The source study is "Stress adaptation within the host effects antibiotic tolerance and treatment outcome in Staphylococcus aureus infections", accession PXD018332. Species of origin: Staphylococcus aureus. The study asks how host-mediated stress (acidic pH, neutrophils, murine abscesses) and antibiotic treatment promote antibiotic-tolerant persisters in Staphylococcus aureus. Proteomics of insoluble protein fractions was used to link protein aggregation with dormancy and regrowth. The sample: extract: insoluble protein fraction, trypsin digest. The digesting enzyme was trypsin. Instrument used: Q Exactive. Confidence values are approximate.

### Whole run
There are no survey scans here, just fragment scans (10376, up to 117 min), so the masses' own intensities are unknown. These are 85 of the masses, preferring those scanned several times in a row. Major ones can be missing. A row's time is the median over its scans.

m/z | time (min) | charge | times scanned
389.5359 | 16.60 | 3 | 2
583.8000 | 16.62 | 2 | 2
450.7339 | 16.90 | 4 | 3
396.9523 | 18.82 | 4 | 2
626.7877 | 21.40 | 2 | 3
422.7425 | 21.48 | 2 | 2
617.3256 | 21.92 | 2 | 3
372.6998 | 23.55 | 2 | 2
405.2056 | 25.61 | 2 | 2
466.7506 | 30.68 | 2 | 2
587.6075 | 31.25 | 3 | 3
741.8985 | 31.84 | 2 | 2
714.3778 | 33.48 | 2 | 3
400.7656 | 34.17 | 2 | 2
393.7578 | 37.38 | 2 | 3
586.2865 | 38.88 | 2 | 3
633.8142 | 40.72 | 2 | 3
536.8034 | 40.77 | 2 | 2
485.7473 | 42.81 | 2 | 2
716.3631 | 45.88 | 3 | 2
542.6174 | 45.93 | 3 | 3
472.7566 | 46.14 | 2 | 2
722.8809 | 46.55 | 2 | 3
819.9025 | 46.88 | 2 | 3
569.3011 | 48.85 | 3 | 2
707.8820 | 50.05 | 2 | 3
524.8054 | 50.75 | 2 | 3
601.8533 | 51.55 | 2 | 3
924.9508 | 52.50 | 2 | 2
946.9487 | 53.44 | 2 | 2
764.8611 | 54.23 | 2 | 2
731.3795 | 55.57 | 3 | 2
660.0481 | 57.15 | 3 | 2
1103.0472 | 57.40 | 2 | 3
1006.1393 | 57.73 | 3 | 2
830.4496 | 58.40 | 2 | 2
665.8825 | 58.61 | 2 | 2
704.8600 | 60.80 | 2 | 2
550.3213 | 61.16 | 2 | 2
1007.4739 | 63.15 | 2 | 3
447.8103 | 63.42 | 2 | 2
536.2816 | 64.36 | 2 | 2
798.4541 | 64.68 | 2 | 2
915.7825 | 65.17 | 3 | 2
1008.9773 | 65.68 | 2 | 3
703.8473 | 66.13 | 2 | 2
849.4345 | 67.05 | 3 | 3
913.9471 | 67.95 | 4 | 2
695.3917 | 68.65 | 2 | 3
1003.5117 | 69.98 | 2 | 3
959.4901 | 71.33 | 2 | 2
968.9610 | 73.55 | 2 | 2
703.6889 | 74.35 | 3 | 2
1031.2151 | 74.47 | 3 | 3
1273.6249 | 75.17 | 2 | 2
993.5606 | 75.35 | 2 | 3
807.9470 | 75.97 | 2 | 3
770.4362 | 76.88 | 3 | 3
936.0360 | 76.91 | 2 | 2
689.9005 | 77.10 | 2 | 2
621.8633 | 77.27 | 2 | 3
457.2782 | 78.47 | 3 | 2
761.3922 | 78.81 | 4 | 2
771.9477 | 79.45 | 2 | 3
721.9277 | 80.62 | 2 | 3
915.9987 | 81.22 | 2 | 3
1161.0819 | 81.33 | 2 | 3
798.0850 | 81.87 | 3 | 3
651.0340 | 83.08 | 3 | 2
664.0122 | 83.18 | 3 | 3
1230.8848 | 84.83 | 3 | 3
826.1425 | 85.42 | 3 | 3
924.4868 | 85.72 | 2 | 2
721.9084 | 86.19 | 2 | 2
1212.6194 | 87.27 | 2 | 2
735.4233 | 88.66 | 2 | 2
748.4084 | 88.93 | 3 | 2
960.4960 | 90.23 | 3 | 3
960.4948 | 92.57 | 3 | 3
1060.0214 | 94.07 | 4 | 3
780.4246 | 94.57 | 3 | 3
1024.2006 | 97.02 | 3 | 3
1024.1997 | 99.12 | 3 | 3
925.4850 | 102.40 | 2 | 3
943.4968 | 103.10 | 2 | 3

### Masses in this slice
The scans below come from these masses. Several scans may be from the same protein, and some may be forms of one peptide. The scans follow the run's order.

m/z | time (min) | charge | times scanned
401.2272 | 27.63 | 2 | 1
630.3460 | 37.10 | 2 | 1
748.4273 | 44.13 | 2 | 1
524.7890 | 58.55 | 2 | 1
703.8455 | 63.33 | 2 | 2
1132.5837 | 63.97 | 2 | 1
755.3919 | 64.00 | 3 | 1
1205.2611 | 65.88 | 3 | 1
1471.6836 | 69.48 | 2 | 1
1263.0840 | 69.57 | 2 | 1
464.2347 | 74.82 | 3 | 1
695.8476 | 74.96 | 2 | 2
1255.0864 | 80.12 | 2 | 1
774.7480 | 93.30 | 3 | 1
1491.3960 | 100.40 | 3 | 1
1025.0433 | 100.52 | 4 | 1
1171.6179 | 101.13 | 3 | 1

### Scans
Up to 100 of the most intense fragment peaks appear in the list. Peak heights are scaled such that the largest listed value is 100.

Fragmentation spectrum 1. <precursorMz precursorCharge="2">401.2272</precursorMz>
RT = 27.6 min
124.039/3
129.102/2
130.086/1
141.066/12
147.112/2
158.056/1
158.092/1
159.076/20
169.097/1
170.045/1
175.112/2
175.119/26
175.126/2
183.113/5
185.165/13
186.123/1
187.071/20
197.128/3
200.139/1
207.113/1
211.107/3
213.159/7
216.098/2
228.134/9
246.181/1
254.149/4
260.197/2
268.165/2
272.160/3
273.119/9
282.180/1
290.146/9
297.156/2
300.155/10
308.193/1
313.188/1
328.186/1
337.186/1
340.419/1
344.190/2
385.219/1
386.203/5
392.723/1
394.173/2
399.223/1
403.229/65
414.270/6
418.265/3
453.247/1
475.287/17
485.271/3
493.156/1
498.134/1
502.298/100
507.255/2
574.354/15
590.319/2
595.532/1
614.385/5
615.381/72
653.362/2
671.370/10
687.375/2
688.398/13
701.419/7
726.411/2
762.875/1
ID: GEIVIDR
Confidence: 99%
Alternatives: none close
Source protein: Alkyl hydroperoxide reductase subunit F (ahpF, P66012)
Assigned peaks: y1-17 (158.092) | a2 (159.076) | y1 (175.119) | int(IV-28) (185.165) | b2 (187.071) | int(IV) (213.159) | a3 (272.160) | y2-17 (273.119) | y2 (290.146) | b3 (300.155) | y5^2+ (308.193) | int(VID) (328.186) | y3-18 (385.219) | y3-17 (386.203) | b4 (399.223) | y3 (403.229) | y4-17 (485.271) | y4 (502.298) | y5 (615.381) | y6-18 (726.411)

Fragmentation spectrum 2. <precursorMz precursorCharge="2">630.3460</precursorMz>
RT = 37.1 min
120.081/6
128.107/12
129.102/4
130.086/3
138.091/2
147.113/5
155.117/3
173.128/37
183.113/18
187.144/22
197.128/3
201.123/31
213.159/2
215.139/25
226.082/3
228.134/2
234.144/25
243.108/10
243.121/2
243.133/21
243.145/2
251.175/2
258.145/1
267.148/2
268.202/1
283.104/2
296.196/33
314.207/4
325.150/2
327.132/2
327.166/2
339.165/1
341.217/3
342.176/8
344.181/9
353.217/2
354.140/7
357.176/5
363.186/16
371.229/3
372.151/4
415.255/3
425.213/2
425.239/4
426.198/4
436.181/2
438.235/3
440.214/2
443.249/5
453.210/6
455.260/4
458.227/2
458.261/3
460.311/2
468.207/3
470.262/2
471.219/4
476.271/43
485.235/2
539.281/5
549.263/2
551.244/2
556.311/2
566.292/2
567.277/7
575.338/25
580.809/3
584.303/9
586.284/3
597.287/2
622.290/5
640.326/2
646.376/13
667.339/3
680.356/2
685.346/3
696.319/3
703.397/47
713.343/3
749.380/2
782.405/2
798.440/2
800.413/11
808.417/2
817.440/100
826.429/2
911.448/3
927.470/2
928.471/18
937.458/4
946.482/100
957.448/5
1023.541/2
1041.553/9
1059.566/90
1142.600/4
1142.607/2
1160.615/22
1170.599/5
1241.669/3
ID: VTLENGAVLESK
Confidence: 99%
Alternatives: none close
Source protein: Alkyl hydroperoxide reductase subunit F (ahpF, P66012)
Assigned peaks: y1-18 (129.102) | y1-17 (130.086) | y1 (147.113) | a2 (173.128) | b2-18 (183.113) | int(TL-28) (187.144) | int(TL-18) (197.128) | b2 (201.123) | int(VL) (213.159) | int(TL) (215.139) | int(GAV) (228.134) | y2 (234.144) | int(NGA) (243.108) | int(LE) (243.133) | b3-18 (296.196) | b3 (314.207) | int(LEN-18) (339.165) | int(GAVL) (341.217) | int(NGAV) (342.176) | int(TLE) (344.181) | int(LEN) (357.176) | y3 (363.186) | int(ENGA) (372.151) | a4 (415.255) | b4-18 (425.239) | b4 (443.249) | int(TLEN) (458.227) | y4-18 (458.261) | y4 (476.271) | b5-18 (539.281) | y5 (575.338) | y11^2+ (580.809) | b6-17 (597.287) | y6 (646.376) | b7-18 (667.339) | b7 (685.346) | y7 (703.397) | y8-17 (800.413) | y8 (817.440) | y9-18 (928.471) | y9 (946.482) | y10-18 (1041.553) | y10 (1059.566) | y11-18 (1142.607) | y11 (1160.615)

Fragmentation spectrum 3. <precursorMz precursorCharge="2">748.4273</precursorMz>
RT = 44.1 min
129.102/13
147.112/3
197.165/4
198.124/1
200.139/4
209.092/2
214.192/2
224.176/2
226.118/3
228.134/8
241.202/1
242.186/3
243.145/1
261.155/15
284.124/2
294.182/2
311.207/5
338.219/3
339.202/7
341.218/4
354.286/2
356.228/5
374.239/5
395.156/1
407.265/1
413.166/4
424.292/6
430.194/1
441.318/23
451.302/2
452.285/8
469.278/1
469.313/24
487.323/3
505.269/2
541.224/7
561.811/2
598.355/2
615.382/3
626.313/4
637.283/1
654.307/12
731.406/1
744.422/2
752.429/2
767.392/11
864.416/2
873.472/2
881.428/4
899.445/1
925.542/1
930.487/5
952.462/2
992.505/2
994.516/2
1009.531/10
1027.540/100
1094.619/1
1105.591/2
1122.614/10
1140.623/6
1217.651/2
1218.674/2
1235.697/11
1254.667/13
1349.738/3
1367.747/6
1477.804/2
ID: KLNIPGEEQLINK
Confidence: 99%
Alternatives: none close
Source protein: Alkyl hydroperoxide reductase subunit F (ahpF, P66012)
Assigned peaks: y1-18 (129.102) | y1 (147.112) | int(LN-28) (200.139) | a2 (214.192) | b2-18 (224.176) | int(LN) (228.134) | b2 (242.186) | y2-18 (243.145) | y2 (261.155) | int(PGE) (284.124) | b3-18 (338.219) | b3-17 (339.202) | int(LNI) (341.218) | b3 (356.228) | y3 (374.239) | int(PGEE) (413.166) | a4 (441.318) | b4-18 (451.302) | b4-17 (452.285) | int(QLIN) (469.278) | b4 (469.313) | y4 (487.323) | b9^2+ (505.269) | int(PGEEQ) (541.224) | b10^2+ (561.811) | y5-17 (598.355) | y5 (615.382) | int(PGEEQL) (654.307) | y6 (744.422) | b7 (752.429) | y7 (873.472) | y8 (930.487) | b9-17 (992.505) | b9 (1009.531) | y9 (1027.540) | a10 (1094.619) | b10-17 (1105.591) | b10 (1122.614) | y10 (1140.623) | b11-17 (1218.674) | b11 (1235.697) | y11 (1254.667) | b12 (1349.738) | y12 (1367.747)

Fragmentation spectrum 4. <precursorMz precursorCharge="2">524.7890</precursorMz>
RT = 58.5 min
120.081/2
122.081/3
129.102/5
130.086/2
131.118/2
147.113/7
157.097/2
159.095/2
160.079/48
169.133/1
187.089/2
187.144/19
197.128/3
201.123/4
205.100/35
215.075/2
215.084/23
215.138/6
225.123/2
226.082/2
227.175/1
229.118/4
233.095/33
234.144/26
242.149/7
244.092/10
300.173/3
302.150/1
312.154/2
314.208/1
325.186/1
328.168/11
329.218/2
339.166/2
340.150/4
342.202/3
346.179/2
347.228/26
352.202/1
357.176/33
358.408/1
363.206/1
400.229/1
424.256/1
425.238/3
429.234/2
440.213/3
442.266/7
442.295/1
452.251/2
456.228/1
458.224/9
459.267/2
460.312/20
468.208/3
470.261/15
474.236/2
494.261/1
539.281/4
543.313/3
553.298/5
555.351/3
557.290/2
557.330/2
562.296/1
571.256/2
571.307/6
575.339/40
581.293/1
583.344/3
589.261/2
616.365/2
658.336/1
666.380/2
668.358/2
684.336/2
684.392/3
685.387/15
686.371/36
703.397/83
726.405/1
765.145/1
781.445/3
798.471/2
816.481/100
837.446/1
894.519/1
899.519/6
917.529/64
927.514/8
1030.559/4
ID: MTIQDILSK
Confidence: 99%
Alternatives: none close
Source protein: Alkyl hydroperoxide reductase subunit F (ahpF, P66012)
Assigned peaks: y1-18 (129.102) | y1-17 (130.086) | y1 (147.113) | int(TI-28) (187.144) | int(TI-18) (197.128) | int(LS) (201.123) | a2 (205.100) | b2-18 (215.084) | int(TI) (215.138) | int(IL) (227.175) | int(DI) (229.118) | b2 (233.095) | y2 (234.144) | int(IQ) (242.149) | int(QD) (244.092) | int(ILS) (314.208) | b3-18 (328.168) | y3-18 (329.218) | int(DIL) (342.202) | b3 (346.179) | y3 (347.228) | y6^2+ (352.202) | int(IQD) (357.176) | y7-17^2+ (400.229) | int(DILS) (429.234) | b4-18 (456.228) | int(TIQD) (458.224) | y8^2+ (459.267) | y4 (460.312) | int(IQDI) (470.261) | b4 (474.236) | y5-18 (557.330) | b5-18 (571.256) | y5 (575.339) | b5 (589.261) | b6-18 (684.336) | y6-18 (685.387) | y6-17 (686.371) | y6 (703.397) | y7-18 (798.471) | y7 (816.481) | y8-18 (899.519) | y8 (917.529)

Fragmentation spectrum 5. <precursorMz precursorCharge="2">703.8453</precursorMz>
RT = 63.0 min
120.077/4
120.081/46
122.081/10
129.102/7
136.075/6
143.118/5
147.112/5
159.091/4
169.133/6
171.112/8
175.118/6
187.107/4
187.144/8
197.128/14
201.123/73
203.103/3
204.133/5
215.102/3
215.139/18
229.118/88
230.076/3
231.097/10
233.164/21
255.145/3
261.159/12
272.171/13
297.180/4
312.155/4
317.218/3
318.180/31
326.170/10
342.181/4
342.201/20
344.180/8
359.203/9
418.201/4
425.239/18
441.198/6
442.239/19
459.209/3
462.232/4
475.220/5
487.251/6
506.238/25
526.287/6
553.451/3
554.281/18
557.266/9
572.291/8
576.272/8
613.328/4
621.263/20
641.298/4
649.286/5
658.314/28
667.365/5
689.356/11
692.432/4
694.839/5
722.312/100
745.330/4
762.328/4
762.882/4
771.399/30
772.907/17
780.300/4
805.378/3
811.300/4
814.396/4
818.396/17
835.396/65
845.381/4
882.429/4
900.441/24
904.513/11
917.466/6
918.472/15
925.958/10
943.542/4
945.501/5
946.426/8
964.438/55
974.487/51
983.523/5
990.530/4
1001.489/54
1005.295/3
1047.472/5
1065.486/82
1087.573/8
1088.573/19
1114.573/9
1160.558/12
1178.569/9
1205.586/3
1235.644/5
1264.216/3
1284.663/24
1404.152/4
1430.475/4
ID: DLLTEITDM[Oxidation]SPR
Confidence: 99%
Alternatives: none close
Source protein: a variant or close relative of Alkyl hydroperoxide reductase subunit F (ahpF, P66012)
Assigned peaks: y1 (175.118) | int(LT-28) (187.144) | int(LT-18) (197.128) | a2 (201.123) | int(TE-28) (203.103) | int(LT) (215.139) | b2 (229.118) | int(TE) (231.097) | y2-17 (255.145) | y2 (272.171) | int(LTE-18) (326.170) | b3 (342.201) | int(LTE) (344.180) | y3 (359.203) | y7^2+ (418.201) | b4-18 (425.239) | y4-64 (442.239) | int(EITD) (459.209) | y4 (506.238) | b5-18 (554.281) | y5-64 (557.266) | b5 (572.291) | y5 (621.263) | y6-64 (658.314) | b6-18 (667.365) | parent-18^2+ (694.839) | y6 (722.312) | y7-64 (771.399) | y7 (835.396) | y8-64 (900.441) | y8-18 (946.426) | y8 (964.438) | y9-64 (1001.489) | y9-18 (1047.472) | y9 (1065.486) | y10-64 (1114.573) | y10-18 (1160.558) | y10 (1178.569)

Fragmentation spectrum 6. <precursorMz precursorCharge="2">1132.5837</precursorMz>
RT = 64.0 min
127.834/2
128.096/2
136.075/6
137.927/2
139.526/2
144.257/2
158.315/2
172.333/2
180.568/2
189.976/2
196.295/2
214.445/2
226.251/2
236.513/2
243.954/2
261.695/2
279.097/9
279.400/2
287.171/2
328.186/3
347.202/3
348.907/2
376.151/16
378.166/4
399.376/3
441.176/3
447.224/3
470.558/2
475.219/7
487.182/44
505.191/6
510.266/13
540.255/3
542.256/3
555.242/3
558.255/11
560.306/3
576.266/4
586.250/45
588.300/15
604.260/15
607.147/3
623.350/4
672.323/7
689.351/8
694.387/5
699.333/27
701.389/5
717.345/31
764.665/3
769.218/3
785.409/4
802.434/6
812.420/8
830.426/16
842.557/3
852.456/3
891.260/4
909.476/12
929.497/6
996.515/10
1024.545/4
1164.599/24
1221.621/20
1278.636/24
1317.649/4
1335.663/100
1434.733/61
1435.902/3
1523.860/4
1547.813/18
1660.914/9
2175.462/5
ID: EPYDVLIVGGGPASGSAAIYTAR
Confidence: 99%
Alternatives: none close
Source protein: Alkyl hydroperoxide reductase subunit F (ahpF, P66012)
Assigned peaks: imm(Y) (136.075) | int(YD) (279.097) | int(DVL) (328.186) | y3 (347.202) | int(PYD) (376.151) | int(YDV) (378.166) | int(PYDV) (475.219) | b4-18 (487.182) | b4 (505.191) | y4 (510.266) | a5 (576.266) | b5-18 (586.250) | int(PYDVL) (588.300) | b5 (604.260) | y5 (623.350) | a6 (689.351) | y6 (694.387) | b6-18 (699.333) | int(PYDVLI) (701.389) | b6 (717.345) | a7 (802.434) | b7-18 (812.420) | b7 (830.426) | y8 (852.456) | y9 (909.476) | b8 (929.497) | y10 (996.515) | y12 (1164.599) | y13 (1221.621) | y14 (1278.636) | y15-18 (1317.649) | y15 (1335.663) | y16 (1434.733) | y17 (1547.813) | y18 (1660.914)

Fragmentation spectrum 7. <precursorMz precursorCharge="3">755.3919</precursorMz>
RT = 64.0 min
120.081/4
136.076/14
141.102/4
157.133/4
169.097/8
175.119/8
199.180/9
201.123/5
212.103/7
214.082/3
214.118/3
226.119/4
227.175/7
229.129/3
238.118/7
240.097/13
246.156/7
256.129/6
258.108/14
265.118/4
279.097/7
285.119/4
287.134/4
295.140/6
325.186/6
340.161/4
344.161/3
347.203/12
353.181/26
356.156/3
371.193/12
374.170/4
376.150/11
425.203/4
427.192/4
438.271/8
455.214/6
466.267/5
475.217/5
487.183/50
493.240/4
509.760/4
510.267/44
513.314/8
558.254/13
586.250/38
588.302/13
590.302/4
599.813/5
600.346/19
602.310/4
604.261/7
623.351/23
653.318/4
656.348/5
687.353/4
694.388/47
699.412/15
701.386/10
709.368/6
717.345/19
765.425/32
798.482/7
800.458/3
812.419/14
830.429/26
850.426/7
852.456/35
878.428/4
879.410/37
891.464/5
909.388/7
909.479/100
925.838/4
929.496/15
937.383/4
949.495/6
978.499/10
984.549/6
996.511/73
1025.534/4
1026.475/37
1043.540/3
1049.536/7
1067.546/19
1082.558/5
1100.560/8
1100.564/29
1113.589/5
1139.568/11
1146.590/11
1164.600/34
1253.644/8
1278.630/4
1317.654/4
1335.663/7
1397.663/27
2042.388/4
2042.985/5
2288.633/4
The same neutral mass as scan 6, at another charge and at about the same time. The peaks in common include scan 6's y4, y5, y6, y8, y9, y10, y12 and y15.
ID: EPYDVLIVGGGPASGSAAIYTAR
Confidence: 99%
Alternatives: none close
Source protein: Alkyl hydroperoxide reductase subunit F (ahpF, P66012)
Assigned peaks: imm(Y) (136.076) | int(PA-28) (141.102) | int(PA) (169.097) | y1 (175.119) | int(LI-28) (199.180) | int(GGP) (212.103) | int(VGG) (214.118) | int(GPA) (226.119) | int(LI) (227.175) | y2-17 (229.129) | int(PAS-18) (238.118) | y2 (246.156) | int(PAS) (256.129) | int(YT) (265.118) | int(YD) (279.097) | int(GSAA) (287.134) | y3 (347.203) | int(PYD) (376.150) | int(PYDV) (475.217) | b4-18 (487.183) | y4-17 (493.240) | y4 (510.267) | b5-18 (586.250) | int(PYDVL) (588.302) | y13-18^2+ (602.310) | b5 (604.261) | y5 (623.351) | y6 (694.388) | int(PYDVLI) (701.386) | b6 (717.345) | y7 (765.425) | b7-18 (812.419) | b7 (830.429) | y8 (852.456) | y9-18 (891.464) | y9 (909.479) | b8 (929.496) | y10-18 (978.499) | y10 (996.511) | b10-18 (1025.534) | b10 (1043.540) | y11-18 (1049.536) | y11 (1067.546) | b11-18 (1082.558) | b11 (1100.564) | y12-18 (1146.590) | y12 (1164.600) | y15-18 (1317.654) | y15 (1335.663)

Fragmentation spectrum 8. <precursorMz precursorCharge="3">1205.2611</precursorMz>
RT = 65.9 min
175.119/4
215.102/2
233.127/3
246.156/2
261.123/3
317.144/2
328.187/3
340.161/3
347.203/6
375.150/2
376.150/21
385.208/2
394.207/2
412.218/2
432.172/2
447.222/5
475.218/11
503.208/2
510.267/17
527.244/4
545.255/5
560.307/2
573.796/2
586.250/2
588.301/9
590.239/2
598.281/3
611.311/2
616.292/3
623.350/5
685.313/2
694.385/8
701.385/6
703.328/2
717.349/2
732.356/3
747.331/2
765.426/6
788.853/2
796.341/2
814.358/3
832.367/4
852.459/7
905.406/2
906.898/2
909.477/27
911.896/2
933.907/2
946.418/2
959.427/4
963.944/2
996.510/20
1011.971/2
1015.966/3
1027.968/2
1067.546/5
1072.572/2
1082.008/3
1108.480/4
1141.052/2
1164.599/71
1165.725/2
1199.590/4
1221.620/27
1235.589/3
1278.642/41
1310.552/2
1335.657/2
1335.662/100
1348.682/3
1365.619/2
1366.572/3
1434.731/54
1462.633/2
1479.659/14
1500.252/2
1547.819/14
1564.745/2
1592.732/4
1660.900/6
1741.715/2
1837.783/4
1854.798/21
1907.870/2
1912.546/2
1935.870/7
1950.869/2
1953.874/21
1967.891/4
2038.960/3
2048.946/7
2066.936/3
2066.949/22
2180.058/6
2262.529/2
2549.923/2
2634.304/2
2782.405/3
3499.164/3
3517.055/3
Relative to scan 7, the neutral mass is about 1349.61 Da heavier. Shared peaks include scan 7's y6, y7, y8, y9, y10, y11, y12 and y15. Moved by the same mass: scan 7's b5 to 1953.874 (b18 here), b6 to 2066.949 (b19 here).
ID: LGSTADASEFENKEPYDVLIVGGGPASGSAAIYTAR
Confidence: 99%
Alternatives: none close
Source protein: Alkyl hydroperoxide reductase subunit F (ahpF, P66012)
Assigned peaks: y1 (175.119) | int(DV) (215.102) | int(PY-28) (233.127) | y2 (246.156) | int(PY) (261.123) | int(GSTA) (317.144) | int(DVL) (328.187) | y3 (347.203) | int(STAD) (375.150) | int(PYD) (376.150) | b5-18 (412.218) | int(PYDV) (475.218) | y4 (510.267) | b6-18 (527.244) | b6 (545.255) | y12-18^2+ (573.796) | a7 (588.301) | b7-18 (598.281) | y13^2+ (611.311) | b7 (616.292) | y5 (623.350) | b8-18 (685.313) | y6 (694.385) | int(PYDVLI) (701.385) | b8 (703.328) | y7 (765.426) | b15^2+ (788.853) | b9-18 (814.358) | b9 (832.367) | y8 (852.459) | y9 (909.477) | y10 (996.510) | y11 (1067.546) | b20-17^2+ (1082.008) | b11 (1108.480) | y12 (1164.599) | parent-17^3+ (1199.590) | y13 (1221.620) | y14 (1278.642) | y15 (1335.662) | y16 (1434.731) | b14-17 (1462.633) | b14 (1479.659) | y17 (1547.819) | y18 (1660.900) | b17-17 (1837.783) | b17 (1854.798) | b18-18 (1935.870) | b18 (1953.874) | a19 (2038.960) | b19-18 (2048.946) | b19 (2066.949) | y27 (2782.405)

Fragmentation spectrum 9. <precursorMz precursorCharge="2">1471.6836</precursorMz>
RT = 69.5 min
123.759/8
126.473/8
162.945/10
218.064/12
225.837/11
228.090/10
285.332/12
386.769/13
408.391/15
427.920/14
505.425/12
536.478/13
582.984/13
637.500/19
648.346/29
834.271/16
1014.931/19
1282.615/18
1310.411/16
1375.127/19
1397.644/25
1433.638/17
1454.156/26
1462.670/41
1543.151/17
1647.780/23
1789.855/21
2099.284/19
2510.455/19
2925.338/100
ID: ETTGSEFSSNLAAHIDQYDIDAMTGIR
Confidence: 60%
Alternatives: none close
Source protein: Alkyl hydroperoxide reductase subunit F (ahpF, P66012), if the peptide is right
Assigned peaks: y6 (648.346) | y11 (1282.615) | y12 (1397.644) | parent-18^2+ (1462.670) | y14 (1647.780) | y16 (1789.855)

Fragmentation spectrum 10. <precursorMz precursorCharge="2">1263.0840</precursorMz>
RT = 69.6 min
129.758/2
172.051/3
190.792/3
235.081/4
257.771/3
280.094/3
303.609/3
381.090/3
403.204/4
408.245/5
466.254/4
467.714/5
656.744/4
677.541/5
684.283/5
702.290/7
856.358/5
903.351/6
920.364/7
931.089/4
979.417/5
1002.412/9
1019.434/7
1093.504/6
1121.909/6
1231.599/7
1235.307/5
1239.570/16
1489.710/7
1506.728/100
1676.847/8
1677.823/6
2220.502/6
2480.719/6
ID: EESENIM[Oxidation]AVPAVFLNGEEFGNGR
Confidence: 90%
Alternatives: none close
Source protein: Alkyl hydroperoxide reductase subunit F (ahpF, P66012)
Assigned peaks: y4 (403.204) | b6-18 (684.283) | b6 (702.290) | b8 (920.364) | y9 (979.417) | b9-17 (1002.412) | b9 (1019.434) | y11 (1239.570) | y14-17 (1489.710) | y14 (1506.728) | y16 (1676.847)

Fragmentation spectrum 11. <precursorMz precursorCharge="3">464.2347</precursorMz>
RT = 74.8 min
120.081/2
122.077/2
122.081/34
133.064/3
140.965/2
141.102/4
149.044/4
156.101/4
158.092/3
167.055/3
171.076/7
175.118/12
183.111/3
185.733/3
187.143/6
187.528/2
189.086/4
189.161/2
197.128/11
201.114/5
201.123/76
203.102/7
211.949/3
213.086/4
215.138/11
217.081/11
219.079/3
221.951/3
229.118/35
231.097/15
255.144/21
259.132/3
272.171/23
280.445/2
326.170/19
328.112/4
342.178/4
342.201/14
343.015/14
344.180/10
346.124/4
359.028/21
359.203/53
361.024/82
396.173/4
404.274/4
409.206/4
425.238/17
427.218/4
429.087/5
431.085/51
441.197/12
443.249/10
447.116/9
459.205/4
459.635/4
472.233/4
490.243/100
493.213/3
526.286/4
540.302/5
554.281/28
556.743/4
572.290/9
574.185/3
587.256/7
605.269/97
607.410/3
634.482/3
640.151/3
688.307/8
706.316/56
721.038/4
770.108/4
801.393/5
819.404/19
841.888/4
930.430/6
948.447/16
Relative to scan 5, this peptide measures about 15.99 Da lighter. Recurring here: that scan's b2, b3, b5, y1, y2 and y3. Shifted by that mass: that scan's y4 to 490.243, y5 to 605.269, y6 to 706.316, y7 to 819.404, y8 to 948.447.
ID: DLLTEITDMSPR
Confidence: 99%
Alternatives: none close
Source protein: a variant or close relative of Alkyl hydroperoxide reductase subunit F (ahpF, P66012)
Assigned peaks: y1-17 (158.092) | y1 (175.118) | int(LT-28) (187.143) | int(TD-28) (189.086) | int(LT-18) (197.128) | a2 (201.123) | int(TE-28) (203.102) | int(TE-18) (213.086) | int(LT) (215.138) | int(TD) (217.081) | int(MS) (219.079) | b2 (229.118) | int(TE) (231.097) | y2-17 (255.144) | y2 (272.171) | int(LTE-18) (326.170) | y3-17 (342.178) | b3 (342.201) | int(LTE) (344.180) | y3 (359.203) | b4-18 (425.238) | b4 (443.249) | int(EITD) (459.205) | y4-18 (472.233) | y4 (490.243) | b5-18 (554.281) | b5 (572.290) | y5-18 (587.256) | y5 (605.269) | y6-18 (688.307) | y6 (706.316) | y7-18 (801.393) | y7 (819.404) | y8-18 (930.430) | y8 (948.447)

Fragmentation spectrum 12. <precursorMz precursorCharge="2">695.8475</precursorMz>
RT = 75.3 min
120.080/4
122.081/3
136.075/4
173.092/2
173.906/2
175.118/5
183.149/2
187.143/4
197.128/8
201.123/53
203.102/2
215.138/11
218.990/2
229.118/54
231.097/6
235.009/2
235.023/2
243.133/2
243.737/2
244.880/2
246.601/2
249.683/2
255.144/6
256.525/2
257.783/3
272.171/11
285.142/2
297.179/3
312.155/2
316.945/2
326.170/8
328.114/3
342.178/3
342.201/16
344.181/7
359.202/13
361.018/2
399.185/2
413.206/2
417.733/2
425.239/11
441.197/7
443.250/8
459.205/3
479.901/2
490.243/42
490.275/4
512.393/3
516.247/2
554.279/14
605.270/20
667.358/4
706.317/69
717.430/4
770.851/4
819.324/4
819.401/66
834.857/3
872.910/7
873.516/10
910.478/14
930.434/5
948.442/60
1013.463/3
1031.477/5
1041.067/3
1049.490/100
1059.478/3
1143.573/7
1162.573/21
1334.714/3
Same neutral mass as scan 11, at another charge and at about the same time. Shared peaks include that scan's y1, y2, y3, y4, y5, y6, y7 and y8.
ID: DLLTEITDMSPR
Confidence: 99%
Alternatives: none close
Source protein: a variant or close relative of Alkyl hydroperoxide reductase subunit F (ahpF, P66012)
Assigned peaks: y1 (175.118) | int(LT-28) (187.143) | int(LT-18) (197.128) | a2 (201.123) | int(TE-28) (203.102) | int(LT) (215.138) | b2 (229.118) | int(TE) (231.097) | int(EI) (243.133) | y2-17 (255.144) | y2 (272.171) | int(LTE-18) (326.170) | y3-17 (342.178) | b3 (342.201) | int(LTE) (344.181) | y3 (359.202) | b4-18 (425.239) | b4 (443.250) | int(EITD) (459.205) | y4 (490.243) | y9-18^2+ (516.247) | b5-18 (554.279) | y5 (605.270) | b6-18 (667.358) | y6 (706.317) | y7 (819.401) | y8-18 (930.434) | y8 (948.442) | y9-18 (1031.477) | y9 (1049.490) | y10 (1162.573)

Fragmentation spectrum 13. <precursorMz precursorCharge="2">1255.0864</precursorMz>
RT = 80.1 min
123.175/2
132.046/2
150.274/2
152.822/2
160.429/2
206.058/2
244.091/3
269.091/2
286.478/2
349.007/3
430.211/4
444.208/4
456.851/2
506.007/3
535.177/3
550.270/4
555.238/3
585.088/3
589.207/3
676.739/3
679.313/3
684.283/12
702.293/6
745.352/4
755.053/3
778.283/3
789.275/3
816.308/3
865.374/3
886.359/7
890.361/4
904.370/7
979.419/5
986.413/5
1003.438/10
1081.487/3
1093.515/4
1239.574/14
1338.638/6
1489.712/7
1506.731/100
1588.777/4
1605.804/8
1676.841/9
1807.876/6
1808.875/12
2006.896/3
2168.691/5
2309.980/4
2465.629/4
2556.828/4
Against scan 10, this peptide measures about 16.00 Da lighter. Shared peaks include that scan's b6, y9, y11, y14 and y16. Shifted by that mass: that scan's b8 to 904.370, b9 to 1003.438.
ID: EESENIMAVPAVFLNGEEFGNGR
Confidence: 99%
Alternatives: none close
Source protein: Alkyl hydroperoxide reductase subunit F (ahpF, P66012)
Assigned peaks: int(EN) (244.091) | int(NIMA) (430.211) | int(SENI) (444.208) | y5 (550.270) | b5 (589.207) | y6 (679.313) | b6-18 (684.283) | b6 (702.293) | y14-17^2+ (745.352) | b7-17 (816.308) | y8 (865.374) | b8-18 (886.359) | b8 (904.370) | y9 (979.419) | b9-17 (986.413) | b9 (1003.438) | y11 (1239.574) | y12 (1338.638) | y14-17 (1489.712) | y14 (1506.731) | y15-17 (1588.777) | y15 (1605.804) | y16 (1676.841) | y17 (1807.876) | y17 isotope (1808.875)

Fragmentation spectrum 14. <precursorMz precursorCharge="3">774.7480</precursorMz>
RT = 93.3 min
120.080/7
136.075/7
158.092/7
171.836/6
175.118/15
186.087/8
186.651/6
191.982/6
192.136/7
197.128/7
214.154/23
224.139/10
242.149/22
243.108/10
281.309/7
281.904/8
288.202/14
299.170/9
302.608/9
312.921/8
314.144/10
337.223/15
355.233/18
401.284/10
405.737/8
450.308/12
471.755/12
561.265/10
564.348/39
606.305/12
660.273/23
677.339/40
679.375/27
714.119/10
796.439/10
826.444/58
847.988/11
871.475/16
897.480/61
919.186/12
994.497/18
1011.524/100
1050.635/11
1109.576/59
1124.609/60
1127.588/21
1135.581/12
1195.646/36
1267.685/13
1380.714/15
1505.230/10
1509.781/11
ID: QIIISMGAGANAALNAFDYIIR
Confidence: 99%
Alternatives: none close
Source protein: Alkyl hydroperoxide reductase subunit F (ahpF, P66012)
Assigned peaks: imm(F) (120.080) | imm(Y) (136.075) | y1-17 (158.092) | y1 (175.118) | int(AN) (186.087) | a2 (214.154) | b2-18 (224.139) | b2 (242.149) | int(GAN) (243.108) | y2 (288.202) | int(ALN) (299.170) | int(AGAN) (314.144) | b3-18 (337.223) | b3 (355.233) | y3 (401.284) | b4-18 (450.308) | y4 (564.348) | y5 (679.375) | b8-18 (796.439) | y6 (826.444) | b9 (871.475) | y7 (897.480) | y8-17 (994.497) | y8 (1011.524) | b12-18 (1109.576) | y9 (1124.609) | b12 (1127.588) | y10 (1195.646) | y12 (1380.714)

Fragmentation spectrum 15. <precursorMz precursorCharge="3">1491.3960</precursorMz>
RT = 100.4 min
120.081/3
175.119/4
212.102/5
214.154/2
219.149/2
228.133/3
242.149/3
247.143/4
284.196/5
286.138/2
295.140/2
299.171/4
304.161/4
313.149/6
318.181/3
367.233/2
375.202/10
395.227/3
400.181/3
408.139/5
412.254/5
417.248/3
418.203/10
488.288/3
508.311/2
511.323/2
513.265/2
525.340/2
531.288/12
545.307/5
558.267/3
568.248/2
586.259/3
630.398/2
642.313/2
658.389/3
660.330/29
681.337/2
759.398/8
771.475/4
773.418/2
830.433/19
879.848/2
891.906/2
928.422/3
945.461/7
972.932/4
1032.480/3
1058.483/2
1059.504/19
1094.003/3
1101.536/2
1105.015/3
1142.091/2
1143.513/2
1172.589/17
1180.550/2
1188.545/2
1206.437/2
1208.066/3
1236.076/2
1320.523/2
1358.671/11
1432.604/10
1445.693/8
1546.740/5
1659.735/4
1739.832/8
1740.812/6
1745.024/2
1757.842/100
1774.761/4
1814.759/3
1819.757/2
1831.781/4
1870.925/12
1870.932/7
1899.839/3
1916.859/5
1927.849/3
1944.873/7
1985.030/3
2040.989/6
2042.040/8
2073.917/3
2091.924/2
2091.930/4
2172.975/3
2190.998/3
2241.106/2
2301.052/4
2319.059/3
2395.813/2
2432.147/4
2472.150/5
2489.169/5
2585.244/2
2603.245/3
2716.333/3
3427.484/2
ID: YEDMNTGEEHLLNLDGIFVQIGLLPNTSWLNDAVELNER
Confidence: 99%
Alternatives: none close
Source protein: a variant or close relative of Alkyl hydroperoxide reductase subunit F (ahpF, P66012)
Assigned peaks: imm(F) (120.081) | y1 (175.119) | int(PN) (212.102) | int(QI-28) (214.154) | int(FV-28) (219.149) | int(LN) (228.133) | int(QI) (242.149) | int(FV) (247.143) | int(IGL) (284.196) | int(LDG) (286.138) | int(PNT-18) (295.140) | int(QIG) (299.171) | y2 (304.161) | int(PNT) (313.149) | int(GIF) (318.181) | int(FVQ) (375.202) | int(NLDG) (400.181) | b3 (408.139) | int(QIGL) (412.254) | int(GIFV) (417.248) | y3 (418.203) | int(IFVQ) (488.288) | y4 (531.288) | int(PNTSW) (586.259) | y5-18 (642.313) | y5 (660.330) | y6 (759.398) | y7 (830.433) | y8 (945.461) | b17^2+ (972.932) | y9 (1059.504) | y10 (1172.589) | b10 (1206.437) | b21-17^2+ (1208.066) | b22-18^2+ (1236.076) | y11 (1358.671) | b12 (1432.604) | y12 (1445.693) | y13 (1546.740) | b14 (1659.735) | y15-18 (1739.832) | y15-17 (1740.812) | y15 (1757.842) | b15 (1774.761) | b16-17 (1814.759) | b16 (1831.781) | y16 (1870.932) | a17 (1916.859) | b17-17 (1927.849) | b17 (1944.873) | b18-18 (2073.917) | b18 (2091.930) | b19-18 (2172.975) | b19 (2190.998) | b20-18 (2301.052) | b20 (2319.059) | b21 (2432.147) | b22-17 (2472.150) | b22 (2489.169)

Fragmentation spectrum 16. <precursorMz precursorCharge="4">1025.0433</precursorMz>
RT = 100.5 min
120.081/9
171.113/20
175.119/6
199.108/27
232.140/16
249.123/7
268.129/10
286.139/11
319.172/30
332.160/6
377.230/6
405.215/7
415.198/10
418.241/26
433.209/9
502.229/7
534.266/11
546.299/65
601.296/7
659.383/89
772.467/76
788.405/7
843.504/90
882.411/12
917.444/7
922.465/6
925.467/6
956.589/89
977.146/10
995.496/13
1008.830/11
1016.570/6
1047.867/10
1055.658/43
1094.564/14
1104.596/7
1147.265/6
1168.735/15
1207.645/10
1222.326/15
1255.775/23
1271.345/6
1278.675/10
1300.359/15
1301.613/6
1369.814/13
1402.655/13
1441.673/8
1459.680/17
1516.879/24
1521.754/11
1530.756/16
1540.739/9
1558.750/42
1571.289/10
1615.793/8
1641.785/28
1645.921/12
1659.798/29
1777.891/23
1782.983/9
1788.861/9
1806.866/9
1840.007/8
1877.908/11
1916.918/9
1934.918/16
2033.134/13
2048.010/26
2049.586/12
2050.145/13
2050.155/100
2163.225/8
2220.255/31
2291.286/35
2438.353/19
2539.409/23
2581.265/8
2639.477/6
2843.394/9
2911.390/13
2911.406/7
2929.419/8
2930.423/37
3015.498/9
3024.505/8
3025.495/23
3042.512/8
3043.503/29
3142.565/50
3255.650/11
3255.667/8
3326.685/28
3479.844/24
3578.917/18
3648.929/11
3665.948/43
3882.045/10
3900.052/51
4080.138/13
ID: TPSFSVNRPGEETGVTFAGIPLGHEFNSLVLAILQVSGR
Confidence: 99%
Alternatives: none close
Source protein: Alkyl hydroperoxide reductase subunit F (ahpF, P66012)
Assigned peaks: imm(F) (120.081) | a2 (171.113) | y1 (175.119) | b2 (199.108) | y2 (232.140) | int(TF) (249.123) | b3-18 (268.129) | b3 (286.139) | y3 (319.172) | int(PSF) (332.160) | a4 (405.215) | b4-18 (415.198) | y4 (418.241) | b4 (433.209) | b5-18 (502.229) | int(PLGHE) (534.266) | y5 (546.299) | b6-18 (601.296) | y6 (659.383) | y7 (772.467) | y8 (843.504) | y9 (956.589) | b28^3+ (977.146) | y19-18^2+ (1016.570) | b30^3+ (1047.867) | y10 (1055.658) | y11 (1168.735) | y35^3+ (1222.326) | y12 (1255.775) | y36^3+ (1271.345) | y37^3+ (1300.359) | b12 (1301.613) | y13 (1369.814) | b13 (1402.655) | b14-18 (1441.673) | b14 (1459.680) | y14 (1516.879) | b29^2+ (1521.754) | a15 (1530.756) | b15-18 (1540.739) | b15 (1558.750) | b30^2+ (1571.289) | b16-18 (1641.785) | y15 (1645.921) | b16 (1659.798) | y16 (1782.983) | b17-18 (1788.861) | b17 (1806.866) | y17 (1840.007) | b18 (1877.908) | b19-18 (1916.918) | b19 (1934.918) | y19-17 (2033.134) | b20 (2048.010) | y19 (2050.145) | y20 (2163.225) | y21 (2220.255) | y22 (2291.286) | y23 (2438.353) | y24 (2539.409) | b25 (2581.265) | b28-18 (2911.406) | b28 (2929.419) | b29-18 (3024.505) | b29-18 isotope (3025.495) | b29 (3042.512) | y37-17 (3882.045)

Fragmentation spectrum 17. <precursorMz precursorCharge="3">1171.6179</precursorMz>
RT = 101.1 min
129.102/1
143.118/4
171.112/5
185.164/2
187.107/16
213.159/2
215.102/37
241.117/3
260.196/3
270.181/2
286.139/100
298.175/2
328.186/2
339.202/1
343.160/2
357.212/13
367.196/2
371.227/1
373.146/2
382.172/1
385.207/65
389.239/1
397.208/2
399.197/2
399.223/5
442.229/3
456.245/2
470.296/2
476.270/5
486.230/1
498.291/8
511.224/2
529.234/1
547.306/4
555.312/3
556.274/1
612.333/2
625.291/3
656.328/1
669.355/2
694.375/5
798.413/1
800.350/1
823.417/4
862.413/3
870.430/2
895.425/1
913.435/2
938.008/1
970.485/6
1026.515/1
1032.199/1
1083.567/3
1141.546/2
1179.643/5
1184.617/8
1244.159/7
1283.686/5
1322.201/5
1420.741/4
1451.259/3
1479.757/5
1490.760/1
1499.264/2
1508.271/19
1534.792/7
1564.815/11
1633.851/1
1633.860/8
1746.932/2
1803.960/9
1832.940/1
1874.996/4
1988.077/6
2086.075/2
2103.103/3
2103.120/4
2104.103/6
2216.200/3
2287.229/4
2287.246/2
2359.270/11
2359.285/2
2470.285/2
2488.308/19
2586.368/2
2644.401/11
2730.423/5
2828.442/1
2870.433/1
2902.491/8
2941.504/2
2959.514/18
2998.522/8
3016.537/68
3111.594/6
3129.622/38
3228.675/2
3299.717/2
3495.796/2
ID: DVAVIGGGNSGVEAAIDLAGIVNHVTLFEFASELK
Confidence: 99%
Alternatives: none close
Source protein: Alkyl hydroperoxide reductase subunit F (ahpF, P66012)
Assigned peaks: y1-18 (129.102) | int(VA-28) (143.118) | int(VA) (171.112) | int(VI-28) (185.164) | a2 (187.107) | int(VI) (213.159) | b2 (215.102) | y2 (260.196) | int(VAV) (270.181) | b3 (286.139) | a4 (357.212) | b4-18 (367.196) | y3-18 (371.227) | b4 (385.207) | y3 (389.239) | a5 (470.296) | y4 (476.270) | b5 (498.291) | y5 (547.306) | b6 (555.312) | b7 (612.333) | b8 (669.355) | y6 (694.375) | y7 (823.417) | b10 (870.430) | y17^2+ (938.008) | y8 (970.485) | b12 (1026.515) | y9 (1083.567) | y22^2+ (1179.643) | y10 (1184.617) | y23^2+ (1244.159) | y11 (1283.686) | y25^2+ (1322.201) | y12 (1420.741) | y28^2+ (1451.259) | y29^2+ (1479.757) | y30-18^2+ (1499.264) | y30^2+ (1508.271) | y13 (1534.792) | y31^2+ (1564.815) | y14 (1633.860) | y15 (1746.932) | y16 (1803.960) | y17 (1874.996) | y18 (1988.077) | y19-17 (2086.075) | y19 (2103.120) | y20 (2216.200) | y21 (2287.229) | y23-17 (2470.285) | y24 (2586.368) | y26 (2730.423) | y29-17 (2941.504) | y30-17 (2998.522) | y31-17 (3111.594)

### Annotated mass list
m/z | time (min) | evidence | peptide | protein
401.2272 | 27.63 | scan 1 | GEIVIDR | ahpF
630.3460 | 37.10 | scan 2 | VTLENGAVLESK | ahpF
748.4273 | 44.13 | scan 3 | KLNIPGEEQLINK | ahpF
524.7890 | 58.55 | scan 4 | MTIQDILSK | ahpF
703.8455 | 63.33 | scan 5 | DLLTEITDM[Oxidation]SPR | a variant or close relative of ahpF
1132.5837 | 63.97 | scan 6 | EPYDVLIVGGGPASGSAAIYTAR | ahpF
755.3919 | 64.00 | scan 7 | EPYDVLIVGGGPASGSAAIYTAR | ahpF
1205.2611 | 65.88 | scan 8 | LGSTADASEFENKEPYDVLIVGGGPASGSAAIYTAR | ahpF
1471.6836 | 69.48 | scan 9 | ETTGSEFSSNLAAHIDQYDIDAMTGIR (uncertain) | ahpF, if the peptide is right
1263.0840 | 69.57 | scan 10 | EESENIM[Oxidation]AVPAVFLNGEEFGNGR | ahpF
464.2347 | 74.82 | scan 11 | DLLTEITDMSPR | a variant or close relative of ahpF
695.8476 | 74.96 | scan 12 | DLLTEITDMSPR | a variant or close relative of ahpF
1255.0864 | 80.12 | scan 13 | EESENIMAVPAVFLNGEEFGNGR | ahpF
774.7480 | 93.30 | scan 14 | QIIISMGAGANAALNAFDYIIR | ahpF
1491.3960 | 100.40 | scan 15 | YEDMNTGEEHLLNLDGIFVQIGLLPNTSWLNDAVELNER | a variant or close relative of ahpF
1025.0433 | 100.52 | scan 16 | TPSFSVNRPGEETGVTFAGIPLGHEFNSLVLAILQVSGR | ahpF
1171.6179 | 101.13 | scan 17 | DVAVIGGGNSGVEAAIDLAGIVNHVTLFEFASELK | ahpF

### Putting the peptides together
- Scans 1, 2, 3, 4, 5, 6, 7, 8, 10, 11, 12, 13, 14, 15, 16 and 17: 12 peptides of Alkyl hydroperoxide reductase subunit F (ahpF, P66012) or of its close relatives. Scan 9 may belong here too.